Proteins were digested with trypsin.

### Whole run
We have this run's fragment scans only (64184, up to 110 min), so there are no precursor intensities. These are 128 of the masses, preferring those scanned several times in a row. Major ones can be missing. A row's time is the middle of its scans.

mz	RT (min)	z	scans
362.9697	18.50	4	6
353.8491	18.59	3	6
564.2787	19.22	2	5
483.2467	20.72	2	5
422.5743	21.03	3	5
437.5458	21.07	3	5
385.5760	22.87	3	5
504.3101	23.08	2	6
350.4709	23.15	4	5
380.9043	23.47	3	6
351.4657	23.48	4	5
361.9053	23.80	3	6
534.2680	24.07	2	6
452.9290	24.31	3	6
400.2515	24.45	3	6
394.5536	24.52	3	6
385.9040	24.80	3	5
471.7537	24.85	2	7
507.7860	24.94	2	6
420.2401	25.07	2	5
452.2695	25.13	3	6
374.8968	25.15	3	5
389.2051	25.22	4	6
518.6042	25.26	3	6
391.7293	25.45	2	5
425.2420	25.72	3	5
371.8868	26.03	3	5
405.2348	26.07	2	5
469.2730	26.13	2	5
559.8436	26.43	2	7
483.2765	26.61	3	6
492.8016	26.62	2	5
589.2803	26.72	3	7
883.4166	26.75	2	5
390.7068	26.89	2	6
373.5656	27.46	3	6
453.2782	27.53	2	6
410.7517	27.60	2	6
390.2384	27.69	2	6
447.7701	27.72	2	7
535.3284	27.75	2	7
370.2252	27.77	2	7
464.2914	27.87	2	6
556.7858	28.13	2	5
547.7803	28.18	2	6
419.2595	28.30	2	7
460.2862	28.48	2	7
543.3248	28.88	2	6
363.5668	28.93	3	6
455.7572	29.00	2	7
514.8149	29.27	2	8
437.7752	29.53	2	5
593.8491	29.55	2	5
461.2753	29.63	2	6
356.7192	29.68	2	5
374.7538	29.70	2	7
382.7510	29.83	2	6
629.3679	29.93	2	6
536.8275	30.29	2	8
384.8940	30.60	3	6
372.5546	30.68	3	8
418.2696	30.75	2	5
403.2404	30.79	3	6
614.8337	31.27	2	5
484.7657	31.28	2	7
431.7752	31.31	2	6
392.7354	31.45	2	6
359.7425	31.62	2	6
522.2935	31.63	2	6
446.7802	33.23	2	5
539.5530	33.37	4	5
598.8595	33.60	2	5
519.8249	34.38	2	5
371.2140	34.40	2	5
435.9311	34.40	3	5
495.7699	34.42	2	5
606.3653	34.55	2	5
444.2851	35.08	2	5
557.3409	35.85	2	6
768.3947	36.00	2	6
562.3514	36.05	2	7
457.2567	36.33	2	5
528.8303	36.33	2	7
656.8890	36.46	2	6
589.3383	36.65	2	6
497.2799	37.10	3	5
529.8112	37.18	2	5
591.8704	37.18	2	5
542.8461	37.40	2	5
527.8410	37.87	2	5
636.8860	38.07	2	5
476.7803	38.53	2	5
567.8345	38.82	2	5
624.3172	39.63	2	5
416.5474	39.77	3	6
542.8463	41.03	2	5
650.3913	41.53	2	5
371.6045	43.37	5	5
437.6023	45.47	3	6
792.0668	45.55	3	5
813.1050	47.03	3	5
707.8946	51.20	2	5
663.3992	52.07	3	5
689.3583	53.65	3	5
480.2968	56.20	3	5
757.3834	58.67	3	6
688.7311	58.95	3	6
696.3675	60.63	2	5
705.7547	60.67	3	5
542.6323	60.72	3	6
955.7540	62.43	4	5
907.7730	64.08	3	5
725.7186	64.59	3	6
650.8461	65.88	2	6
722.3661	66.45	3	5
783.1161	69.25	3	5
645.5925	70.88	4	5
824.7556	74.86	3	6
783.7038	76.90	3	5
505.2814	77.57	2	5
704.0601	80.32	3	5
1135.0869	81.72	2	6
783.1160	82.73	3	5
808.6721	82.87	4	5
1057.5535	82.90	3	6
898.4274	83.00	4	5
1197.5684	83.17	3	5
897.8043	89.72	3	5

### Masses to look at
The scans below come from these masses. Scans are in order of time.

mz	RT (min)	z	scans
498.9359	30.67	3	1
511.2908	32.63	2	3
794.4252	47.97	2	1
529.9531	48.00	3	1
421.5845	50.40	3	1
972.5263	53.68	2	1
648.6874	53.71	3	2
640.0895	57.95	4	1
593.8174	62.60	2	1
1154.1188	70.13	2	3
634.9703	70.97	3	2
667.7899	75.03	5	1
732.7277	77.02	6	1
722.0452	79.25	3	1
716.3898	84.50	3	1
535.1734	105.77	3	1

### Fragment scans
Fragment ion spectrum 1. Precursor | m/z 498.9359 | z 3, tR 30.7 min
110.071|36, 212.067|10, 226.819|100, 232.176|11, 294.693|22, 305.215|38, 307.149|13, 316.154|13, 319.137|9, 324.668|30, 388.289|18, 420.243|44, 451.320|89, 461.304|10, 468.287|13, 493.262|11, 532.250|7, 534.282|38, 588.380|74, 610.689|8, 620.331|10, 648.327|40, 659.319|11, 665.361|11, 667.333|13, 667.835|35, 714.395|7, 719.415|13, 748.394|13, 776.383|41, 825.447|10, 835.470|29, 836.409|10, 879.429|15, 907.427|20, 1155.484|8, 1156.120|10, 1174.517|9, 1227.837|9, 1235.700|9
Fragment assignments: 451.32 y1 +K[TMTpro], 588.38 y2 +H, 294.69 y2++, 719.42 y3 +M, 420.24 b1 +[TMTpro]-D, 534.28 b2 +N, 648.33 b3 +N, 776.38 b4 +Q, 907.43 b5 +M, 620.33 a3, 748.39 a4, 879.43 a5, 493.26 parent-NH3+++, 110.07 H immonium, 305.22 cleaved tag
Ranking:
  [TMTpro]-DNNQMHK[TMTpro]: very strong

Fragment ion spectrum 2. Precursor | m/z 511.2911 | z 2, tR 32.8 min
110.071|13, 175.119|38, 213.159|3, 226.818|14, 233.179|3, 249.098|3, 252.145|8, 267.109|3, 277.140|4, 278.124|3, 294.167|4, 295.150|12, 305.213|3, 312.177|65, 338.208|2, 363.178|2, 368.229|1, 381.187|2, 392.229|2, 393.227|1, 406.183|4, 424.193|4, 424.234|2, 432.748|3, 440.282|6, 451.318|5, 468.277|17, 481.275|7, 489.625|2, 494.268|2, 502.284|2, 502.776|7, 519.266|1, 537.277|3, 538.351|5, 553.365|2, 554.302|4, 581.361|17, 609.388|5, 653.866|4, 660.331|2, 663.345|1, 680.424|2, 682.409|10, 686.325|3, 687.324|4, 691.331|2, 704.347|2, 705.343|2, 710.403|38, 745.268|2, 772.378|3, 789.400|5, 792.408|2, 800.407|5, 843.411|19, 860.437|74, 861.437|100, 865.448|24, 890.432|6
Fragment assignments: none
Ranking: none found

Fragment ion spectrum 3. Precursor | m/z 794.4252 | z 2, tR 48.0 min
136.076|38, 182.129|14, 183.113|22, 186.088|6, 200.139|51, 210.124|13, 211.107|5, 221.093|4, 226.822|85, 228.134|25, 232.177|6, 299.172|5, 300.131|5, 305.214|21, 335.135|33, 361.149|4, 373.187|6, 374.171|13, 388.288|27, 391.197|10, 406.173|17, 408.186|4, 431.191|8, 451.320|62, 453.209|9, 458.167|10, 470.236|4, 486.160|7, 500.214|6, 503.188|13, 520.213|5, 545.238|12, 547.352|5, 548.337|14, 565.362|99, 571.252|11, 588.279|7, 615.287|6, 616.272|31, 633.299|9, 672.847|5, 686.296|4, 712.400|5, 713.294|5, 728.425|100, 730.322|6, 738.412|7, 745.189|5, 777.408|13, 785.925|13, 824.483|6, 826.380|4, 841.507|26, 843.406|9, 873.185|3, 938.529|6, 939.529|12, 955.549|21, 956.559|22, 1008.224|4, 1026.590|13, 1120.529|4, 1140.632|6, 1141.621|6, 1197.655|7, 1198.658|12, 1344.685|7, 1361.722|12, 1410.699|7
Fragment assignments: 451.32 y1 +K[TMTpro], 565.36 y2 +N, 728.43 y3 +Y, 841.51 y4 +L, 955.55 y5 +N, 1026.59 y6 +A, 1140.63 y7 +N, 1197.66 y8 +G, 228.13 b2 +QV, 391.20 b3 +Y, 633.30 b6 +GNA, 547.35 y2-H2O, 548.34 y2-NH3, 824.48 y4-NH3, 938.53 y5-NH3, 210.12 b2-H2O, 211.11 b2-NH3, 373.19 b3-H2O, 374.17 b3-NH3, 431.19 b4-NH3, 545.24 b5-NH3, 615.29 b6-H2O, 616.27 b6-NH3, 730.32 b7-NH3, 843.41 b8-NH3, 200.14 a2, 186.09 int. NA, 221.09 int. YG, 299.17 int. ANL, 300.13 int. NAN, 335.14 int. YGN, 406.17 int. YGNA, 136.08 Y immonium, 305.21 cleaved tag, 956.56 y5 isotope
Ranking:
  QVYGNANLYNK[TMTpro]: very strong

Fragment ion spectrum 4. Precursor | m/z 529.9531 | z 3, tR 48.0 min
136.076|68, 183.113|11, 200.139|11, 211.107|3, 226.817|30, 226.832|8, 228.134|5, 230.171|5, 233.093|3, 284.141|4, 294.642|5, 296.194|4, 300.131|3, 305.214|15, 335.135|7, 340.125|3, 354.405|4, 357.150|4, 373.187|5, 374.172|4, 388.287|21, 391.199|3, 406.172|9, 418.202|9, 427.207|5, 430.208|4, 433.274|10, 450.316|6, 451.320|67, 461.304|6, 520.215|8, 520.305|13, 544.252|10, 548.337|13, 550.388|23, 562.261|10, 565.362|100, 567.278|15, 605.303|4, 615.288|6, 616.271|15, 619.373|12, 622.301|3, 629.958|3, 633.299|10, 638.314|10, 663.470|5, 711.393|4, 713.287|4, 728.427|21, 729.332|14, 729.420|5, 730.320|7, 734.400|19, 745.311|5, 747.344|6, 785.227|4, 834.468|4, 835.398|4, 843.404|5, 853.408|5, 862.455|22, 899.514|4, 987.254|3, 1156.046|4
Same neutral mass as scan 3, at another charge and at about the same time. The peaks in common include scan 3's b2, b3, b6, y1, y2 and y3.
Fragment assignments: 451.32 y1 +K[TMTpro], 565.36 y2 +N, 728.43 y3 +Y, 228.13 b2 +QV, 391.20 b3 +Y, 562.26 b5 +GN, 633.30 b6 +A, 747.34 b7 +N, 548.34 y2-NH3, 711.39 y3-NH3, 211.11 b2-NH3, 373.19 b3-H2O, 374.17 b3-NH3, 430.21 b4-H2O, 544.25 b5-H2O, 615.29 b6-H2O, 616.27 b6-NH3, 729.33 b7-H2O, 730.32 b7-NH3, 843.40 b8-NH3, 200.14 a2, 605.30 a6, 300.13 int. NAN, 335.14 int. YGN, 357.15 int. GNAN, 406.17 int. YGNA, 136.08 Y immonium, 305.21 cleaved tag
Ranking:
  QVYGNANLYNK[TMTpro]: very strong

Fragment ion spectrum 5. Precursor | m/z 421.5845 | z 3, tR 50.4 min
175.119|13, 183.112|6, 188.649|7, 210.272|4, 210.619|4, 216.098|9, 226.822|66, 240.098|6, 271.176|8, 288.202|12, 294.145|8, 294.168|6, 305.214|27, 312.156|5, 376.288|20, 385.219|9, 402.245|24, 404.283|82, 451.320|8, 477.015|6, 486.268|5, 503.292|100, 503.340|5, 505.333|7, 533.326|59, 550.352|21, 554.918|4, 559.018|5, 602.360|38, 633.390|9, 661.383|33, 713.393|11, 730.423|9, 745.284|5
Fragment assignments: 175.12 y1 +R, 288.20 y2 +L, 402.25 y3 +N, 503.29 y4 +T, 602.36 y5 +V, 730.42 y6 +Q, 404.28 b1 +[TMTpro]-V, 533.33 b2 +E, 661.38 b3 +Q, 271.18 y2-NH3, 385.22 y3-NH3, 486.27 y4-NH3, 713.39 y6-NH3, 376.29 a1, 505.33 a2, 633.39 a3, 216.10 int. TN, 305.21 cleaved tag
Ranking:
  [TMTpro]-VEQVTNLR: very strong

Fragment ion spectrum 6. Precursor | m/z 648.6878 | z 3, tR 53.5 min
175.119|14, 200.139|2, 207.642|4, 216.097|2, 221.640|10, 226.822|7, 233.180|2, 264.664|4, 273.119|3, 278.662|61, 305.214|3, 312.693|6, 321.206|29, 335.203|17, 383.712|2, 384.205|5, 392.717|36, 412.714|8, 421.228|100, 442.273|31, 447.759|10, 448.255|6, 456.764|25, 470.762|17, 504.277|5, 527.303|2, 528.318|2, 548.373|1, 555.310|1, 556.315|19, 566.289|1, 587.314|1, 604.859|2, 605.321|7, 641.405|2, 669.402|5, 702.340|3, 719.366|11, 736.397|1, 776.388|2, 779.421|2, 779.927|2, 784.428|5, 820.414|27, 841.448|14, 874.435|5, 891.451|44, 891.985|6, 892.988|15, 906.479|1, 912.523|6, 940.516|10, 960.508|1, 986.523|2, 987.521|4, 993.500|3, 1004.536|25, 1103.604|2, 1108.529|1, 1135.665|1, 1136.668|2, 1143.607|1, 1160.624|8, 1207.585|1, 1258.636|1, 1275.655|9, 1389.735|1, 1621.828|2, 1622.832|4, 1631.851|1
Fragment assignments: 175.12 y1 +R, 504.28 y4 +TLD, 605.32 y5 +T, 719.37 y6 +N, 820.41 y7 +T, 891.45 y8 +A, 1004.54 y9 +I, 1103.60 y10 +V, 1160.62 y11 +G, 1275.66 y12 +D, 442.27 b1 +[TMTpro]-H, 221.64 b1++, 556.32 b2 +N, 278.66 b2++, 669.40 b3 +I, 335.20 b3++, 784.43 b4 +D, 392.72 b4++, 841.45 b5 +G, 421.23 b5++, 940.52 b6 +V, 470.76 b6++, 527.30 b7++ +I, 273.12 y2-NH3, 587.31 y5-H2O, 702.34 y6-NH3, 986.52 y9-H2O, 1143.61 y11-NH3, 1258.64 y12-NH3, 383.71 b4-H2O++, 384.21 b4-NH3++, 412.71 b5-NH3++, 528.32 a2, 641.41 a3, 912.52 a6, 216.10 int. TN, 305.21 cleaved tag
Ranking:
  [TMTpro]-HNIDGVIATNTTLDR: very strong

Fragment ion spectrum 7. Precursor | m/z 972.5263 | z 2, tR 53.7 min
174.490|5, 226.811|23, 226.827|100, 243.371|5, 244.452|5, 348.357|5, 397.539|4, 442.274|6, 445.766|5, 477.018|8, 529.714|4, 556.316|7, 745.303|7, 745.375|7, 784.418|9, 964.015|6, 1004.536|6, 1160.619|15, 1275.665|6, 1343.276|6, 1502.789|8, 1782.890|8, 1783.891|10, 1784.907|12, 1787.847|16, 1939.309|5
The same neutral mass as scan 6, at another charge and at about the same time. Shared peaks include that scan's b1, b2, b4, y9, y11 and y12.
Fragment assignments: 1004.54 y9, 1160.62 y11 +GV, 1275.67 y12 +D, 1502.79 y14 +NI, 442.27 b1 +[TMTpro]-H, 556.32 b2 +N, 784.42 b4 +ID, 964.02 parent-NH3++
Ranking:
  [TMTpro]-HNIDGVIATNTTLDR: strong

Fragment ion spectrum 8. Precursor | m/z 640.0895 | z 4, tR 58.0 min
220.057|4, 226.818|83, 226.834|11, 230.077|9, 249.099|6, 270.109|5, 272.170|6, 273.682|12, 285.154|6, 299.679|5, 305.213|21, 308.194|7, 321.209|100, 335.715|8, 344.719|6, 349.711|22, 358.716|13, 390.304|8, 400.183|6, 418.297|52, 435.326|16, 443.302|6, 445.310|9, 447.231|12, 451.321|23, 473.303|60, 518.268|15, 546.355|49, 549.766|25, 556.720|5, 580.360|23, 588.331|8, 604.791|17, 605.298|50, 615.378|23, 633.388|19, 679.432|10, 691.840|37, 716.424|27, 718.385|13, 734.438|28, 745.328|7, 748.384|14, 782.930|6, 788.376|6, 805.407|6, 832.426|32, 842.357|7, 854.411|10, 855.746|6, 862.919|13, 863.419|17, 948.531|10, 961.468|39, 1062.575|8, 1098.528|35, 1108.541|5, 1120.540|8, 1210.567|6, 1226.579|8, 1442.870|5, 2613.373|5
Fragment assignments: 447.23 y4, 518.27 y5 +A, 605.30 y6 +S, 718.39 y7 +I, 832.43 y8 +N, 961.47 y9 +E, 1098.53 y10 +H, 549.77 y10++, 1226.58 y11 +Q, 691.84 y13++ +GV, 748.38 y14++ +L, 805.41 y15++ +N, 862.92 y16++ +D, 418.30 b1 +[TMTpro]-L, 546.36 b2 +Q, 633.39 b3 +S, 734.44 b4 +T, 948.53 b6 +VD, 1062.58 b7 +N, 604.79 y11-H2O++, 854.41 y16-NH3++, 615.38 b3-H2O, 716.42 b4-H2O, 390.30 a1, 230.08 int. DN, 285.15 int. NLG, 400.18 int. DNLG, 305.21 cleaved tag, 863.42 y16++ isotope
Ranking:
  [TMTpro]-LQSTVDNLGVQHENISAANSR: very strong

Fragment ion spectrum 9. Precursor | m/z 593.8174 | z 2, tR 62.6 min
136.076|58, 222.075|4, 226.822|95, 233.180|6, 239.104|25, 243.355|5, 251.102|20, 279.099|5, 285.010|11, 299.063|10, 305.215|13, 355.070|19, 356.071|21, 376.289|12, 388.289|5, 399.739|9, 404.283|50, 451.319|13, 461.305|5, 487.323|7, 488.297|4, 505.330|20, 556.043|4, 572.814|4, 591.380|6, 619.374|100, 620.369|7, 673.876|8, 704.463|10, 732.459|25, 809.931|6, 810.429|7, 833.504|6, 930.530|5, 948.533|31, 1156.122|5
Fragment assignments: 239.10 y2 +YG, 404.28 b1 +[TMTpro]-V, 505.33 b2 +T, 619.37 b3 +N, 732.46 b4 +L, 833.50 b5 +T, 948.53 b6 +D, 487.32 b2-H2O, 930.53 b6-H2O, 376.29 a1, 591.38 a3, 704.46 a4, 251.10 int. DY-CO, 279.10 int. DY, 136.08 Y immonium, 305.22 cleaved tag
Ranking:
  [TMTpro]-VTNLTDYG: very strong

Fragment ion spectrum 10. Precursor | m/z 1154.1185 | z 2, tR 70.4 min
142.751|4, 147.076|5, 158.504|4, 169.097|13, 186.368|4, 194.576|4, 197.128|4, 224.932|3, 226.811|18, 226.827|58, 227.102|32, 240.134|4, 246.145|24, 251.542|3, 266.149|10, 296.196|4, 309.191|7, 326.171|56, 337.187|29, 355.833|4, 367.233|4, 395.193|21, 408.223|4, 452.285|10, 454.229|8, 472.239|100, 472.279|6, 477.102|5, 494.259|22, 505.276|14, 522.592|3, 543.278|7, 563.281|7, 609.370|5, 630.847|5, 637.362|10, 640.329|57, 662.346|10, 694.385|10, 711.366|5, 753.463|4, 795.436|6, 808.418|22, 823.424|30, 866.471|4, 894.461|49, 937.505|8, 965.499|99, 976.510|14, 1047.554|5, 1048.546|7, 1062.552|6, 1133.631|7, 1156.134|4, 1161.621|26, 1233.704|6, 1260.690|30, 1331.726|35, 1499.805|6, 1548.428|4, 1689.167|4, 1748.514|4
Fragment assignments: 147.08 y1 +Q, 246.15 y2 +V, 472.24 y4 +PE, 543.28 y5 +A, 640.33 y6 +P, 711.37 y7 +A, 808.42 y8 +P, 976.51 y10 +PA, 1047.55 y11 +A, 452.29 b1 +[TMTpro]-F, 637.36 b3 +GQ, 694.39 b4 +G, 823.42 b5 +E, 894.46 b6 +A, 965.50 b7 +A, 1062.55 b8 +P, 1161.62 b9 +V, 1260.69 b10 +V, 1331.73 b11 +A, 1499.81 b13 +PA, 454.23 y4-H2O, 609.37 a3, 795.44 a5, 866.47 a6, 937.51 a7, 1133.63 a9, 169.10 int. AP, 197.13 int. PV, 227.10 int. PE, 240.13 int. AAP, 266.15 int. PAP, 296.20 int. PVV, 326.17 int. PEV, 337.19 int. APAP, 367.23 int. APVV, 395.19 int. PAPE, 494.26 int. PAPEV, 505.28 int. PAPAPA, 563.28 int. PAPAPE
Ranking:
  [TMTpro]-FGQGEAAPVVAPAPAPAPEVQ: very strong

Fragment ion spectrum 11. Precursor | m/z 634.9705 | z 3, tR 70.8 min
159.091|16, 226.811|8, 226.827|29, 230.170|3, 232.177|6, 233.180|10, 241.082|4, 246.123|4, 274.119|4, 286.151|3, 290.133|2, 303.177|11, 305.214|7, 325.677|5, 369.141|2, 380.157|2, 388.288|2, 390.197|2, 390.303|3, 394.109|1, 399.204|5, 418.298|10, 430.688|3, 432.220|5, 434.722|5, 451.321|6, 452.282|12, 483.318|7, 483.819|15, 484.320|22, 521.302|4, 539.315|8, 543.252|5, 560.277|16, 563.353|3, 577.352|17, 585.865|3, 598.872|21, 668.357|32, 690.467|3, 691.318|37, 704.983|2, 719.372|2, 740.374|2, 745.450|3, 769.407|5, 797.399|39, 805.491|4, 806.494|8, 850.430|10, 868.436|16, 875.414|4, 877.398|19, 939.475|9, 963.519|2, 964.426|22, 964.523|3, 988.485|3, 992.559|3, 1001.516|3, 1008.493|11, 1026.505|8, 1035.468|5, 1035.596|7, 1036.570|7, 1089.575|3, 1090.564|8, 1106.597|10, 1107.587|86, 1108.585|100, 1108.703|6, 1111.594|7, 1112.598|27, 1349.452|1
Fragment assignments: 303.18 y2 +QR, 432.22 y3 +E, 560.28 y4 +Q, 691.32 y5 +M, 877.40 y6 +W, 964.43 y7 +S, 1035.47 y8 +A, 452.28 b1 +[TMTpro]-F, 539.32 b2 +S, 668.36 b3 +E, 797.40 b4 +E, 868.44 b5 +A, 939.48 b6 +A, 1026.51 b7 +S, 286.15 y2-NH3, 543.25 y4-NH3, 430.69 y6-NH3++, 521.30 b2-H2O, 850.43 b5-H2O, 1008.49 b7-H2O, 769.41 a4, 159.09 W immonium, 305.21 cleaved tag
Ranking:
  [TMTpro]-FSEEAASWMQEQR: very strong

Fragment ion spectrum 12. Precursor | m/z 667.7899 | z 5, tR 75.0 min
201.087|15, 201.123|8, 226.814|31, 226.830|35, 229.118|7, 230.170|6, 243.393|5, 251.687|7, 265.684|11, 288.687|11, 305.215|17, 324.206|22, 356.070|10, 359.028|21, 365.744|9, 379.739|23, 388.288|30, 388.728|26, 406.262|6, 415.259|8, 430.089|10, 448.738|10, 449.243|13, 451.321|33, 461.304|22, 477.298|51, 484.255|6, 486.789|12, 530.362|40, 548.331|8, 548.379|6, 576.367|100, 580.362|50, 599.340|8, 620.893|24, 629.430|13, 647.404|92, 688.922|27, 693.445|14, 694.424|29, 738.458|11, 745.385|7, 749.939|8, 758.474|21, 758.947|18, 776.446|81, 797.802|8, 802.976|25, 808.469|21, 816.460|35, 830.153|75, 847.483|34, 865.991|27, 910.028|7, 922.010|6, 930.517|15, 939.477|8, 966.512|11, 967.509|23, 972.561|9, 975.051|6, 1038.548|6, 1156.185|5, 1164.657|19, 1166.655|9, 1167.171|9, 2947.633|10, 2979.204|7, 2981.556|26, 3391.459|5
Fragment assignments: 451.32 y1 +K[TMTpro], 580.36 y2 +E, 693.45 y3 +L, 808.47 y4 +D, 620.89 y5++ +K[TMTpro], 694.42 y6++ +F, 758.95 y7++ +E, 816.46 y8++ +D, 865.99 y9++ +V, 930.52 y10++ +E, 797.80 y12+++ +K[TMTpro]V, 830.15 y13+++ +P, 406.26 b1 +[TMTpro]-T, 477.30 b2 +A, 576.37 b3 +V, 647.40 b4 +A, 776.45 b5 +E, 847.48 b6 +A, 688.92 b8++ +PK[TMTpro], 738.46 b9++ +V, 802.98 b10++ +E, 910.03 b12++ +VD, 749.94 y7-H2O++, 922.01 y10-NH3++, 201.09 int. AE, 201.12 int. VE-CO, 229.12 int. VE, 530.36 int. PK[TMTpro], 629.43 int. PK[TMTpro]V, 758.47 int. PK[TMTpro]VE, 972.56 int. PK[TMTpro]VEVD, 305.22 cleaved tag
Ranking:
  [TMTpro]-TAVAEAPK[TMTpro]VEVDEFK[TMTpro]DLEK[TMTpro]: very strong

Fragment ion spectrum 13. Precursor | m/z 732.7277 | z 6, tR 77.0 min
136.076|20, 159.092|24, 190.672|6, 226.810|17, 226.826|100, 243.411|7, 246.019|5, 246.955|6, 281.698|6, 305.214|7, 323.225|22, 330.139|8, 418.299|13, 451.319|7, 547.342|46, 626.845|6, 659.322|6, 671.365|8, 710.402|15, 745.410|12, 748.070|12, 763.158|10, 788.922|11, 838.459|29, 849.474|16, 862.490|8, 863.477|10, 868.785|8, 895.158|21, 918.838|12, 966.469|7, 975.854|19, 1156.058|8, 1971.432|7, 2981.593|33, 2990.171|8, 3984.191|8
Fragment assignments: none
Ranking: unidentified

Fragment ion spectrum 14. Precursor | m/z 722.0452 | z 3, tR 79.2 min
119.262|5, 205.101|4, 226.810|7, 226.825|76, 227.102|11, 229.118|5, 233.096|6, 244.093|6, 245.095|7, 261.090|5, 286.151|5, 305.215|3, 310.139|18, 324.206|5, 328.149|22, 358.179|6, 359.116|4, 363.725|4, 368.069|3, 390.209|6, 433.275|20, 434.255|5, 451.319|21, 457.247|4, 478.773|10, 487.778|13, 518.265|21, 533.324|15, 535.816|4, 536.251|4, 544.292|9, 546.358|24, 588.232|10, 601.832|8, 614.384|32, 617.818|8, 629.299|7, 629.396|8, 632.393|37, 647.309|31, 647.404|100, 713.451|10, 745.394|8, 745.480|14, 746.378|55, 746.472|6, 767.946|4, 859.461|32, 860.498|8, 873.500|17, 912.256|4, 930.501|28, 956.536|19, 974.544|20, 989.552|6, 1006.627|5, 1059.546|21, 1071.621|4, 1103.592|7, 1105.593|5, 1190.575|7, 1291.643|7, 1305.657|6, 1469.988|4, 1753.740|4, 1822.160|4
Fragment assignments: 390.21 y3 +SQR, 518.27 y4 +Q, 647.31 y5 +E, 746.38 y6 +V, 859.46 y7 +I, 930.50 y8 +A, 1059.55 y9 +E, 1190.58 y10 +M, 1291.64 y11 +T, 433.28 b1 +[TMTpro]-Q, 546.36 b2 +L, 647.40 b3 +T, 873.50 b5 +PE, 974.54 b6 +T, 1105.59 b7 +M, 1305.66 b9 +EA, 286.15 y2-NH3, 629.30 y5-H2O, 457.25 y8-NH3++, 629.40 b3-H2O, 956.54 b6-H2O, 205.10 int. TM-CO, 227.10 int. PE, 229.12 int. VE, 233.10 int. TM, 261.09 int. ME, 310.14 int. TPE-H2O, 328.15 int. TPE, 588.23 int. PETME, 305.22 cleaved tag
Ranking:
  [TMTpro]-QLTPETMEAIVEQSQR: very strong
Probably mixed in: [TMTpro]-EVVIDENVINEGAQPM[Oxidation]LVYK[TMTpro], charge 4, m/z 721.89; its peaks: 451.32 y1, 533.32 b2, 614.38 y2, 632.39 b3, 713.45 y3, 745.48 b4, 860.50 b5, 989.55 b6, 1103.59 b7

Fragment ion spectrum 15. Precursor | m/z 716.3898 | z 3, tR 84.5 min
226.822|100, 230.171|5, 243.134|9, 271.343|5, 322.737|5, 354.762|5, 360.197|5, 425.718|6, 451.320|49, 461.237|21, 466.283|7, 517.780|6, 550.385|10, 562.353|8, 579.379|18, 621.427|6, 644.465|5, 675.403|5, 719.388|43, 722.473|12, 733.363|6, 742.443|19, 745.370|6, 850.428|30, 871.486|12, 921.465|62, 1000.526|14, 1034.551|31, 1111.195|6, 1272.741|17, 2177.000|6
Fragment assignments: 451.32 y1 +K[TMTpro], 579.38 y2 +Q, 742.44 y3 +Y, 871.49 y4 +E, 1000.53 y5 +E, 719.39 b4, 850.43 b5 +M, 921.47 b6 +A, 1034.55 b7 +L, 562.35 y2-NH3, 243.13 int. IE
Ranking:
  [TMTpro]-EDLGMALIEEYQK[TMTpro]: very strong

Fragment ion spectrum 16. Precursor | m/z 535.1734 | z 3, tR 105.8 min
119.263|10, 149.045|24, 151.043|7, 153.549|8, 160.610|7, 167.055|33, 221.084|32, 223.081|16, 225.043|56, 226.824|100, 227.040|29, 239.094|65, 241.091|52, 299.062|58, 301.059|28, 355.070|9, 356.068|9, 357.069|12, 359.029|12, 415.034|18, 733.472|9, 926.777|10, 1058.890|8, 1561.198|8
Fragment assignments: none
Ranking: unassigned

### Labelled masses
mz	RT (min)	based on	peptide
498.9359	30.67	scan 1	[TMTpro]-DNNQMHK[TMTpro]
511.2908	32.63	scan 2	unassigned
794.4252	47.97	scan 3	QVYGNANLYNK[TMTpro]
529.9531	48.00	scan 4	QVYGNANLYNK[TMTpro]
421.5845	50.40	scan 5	[TMTpro]-VEQVTNLR
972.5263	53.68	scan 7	[TMTpro]-HNIDGVIATNTTLDR
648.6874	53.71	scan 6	[TMTpro]-HNIDGVIATNTTLDR
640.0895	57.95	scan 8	[TMTpro]-LQSTVDNLGVQHENISAANSR
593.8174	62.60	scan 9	[TMTpro]-VTNLTDYG
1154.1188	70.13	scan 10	[TMTpro]-FGQGEAAPVVAPAPAPAPEVQ
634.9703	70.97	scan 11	[TMTpro]-FSEEAASWMQEQR
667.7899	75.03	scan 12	[TMTpro]-TAVAEAPK[TMTpro]VEVDEFK[TMTpro]DLEK[TMTpro]
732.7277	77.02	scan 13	unassigned
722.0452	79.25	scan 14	[TMTpro]-QLTPETMEAIVEQSQR
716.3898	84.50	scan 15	[TMTpro]-EDLGMALIEEYQK[TMTpro]
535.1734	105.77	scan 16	unassigned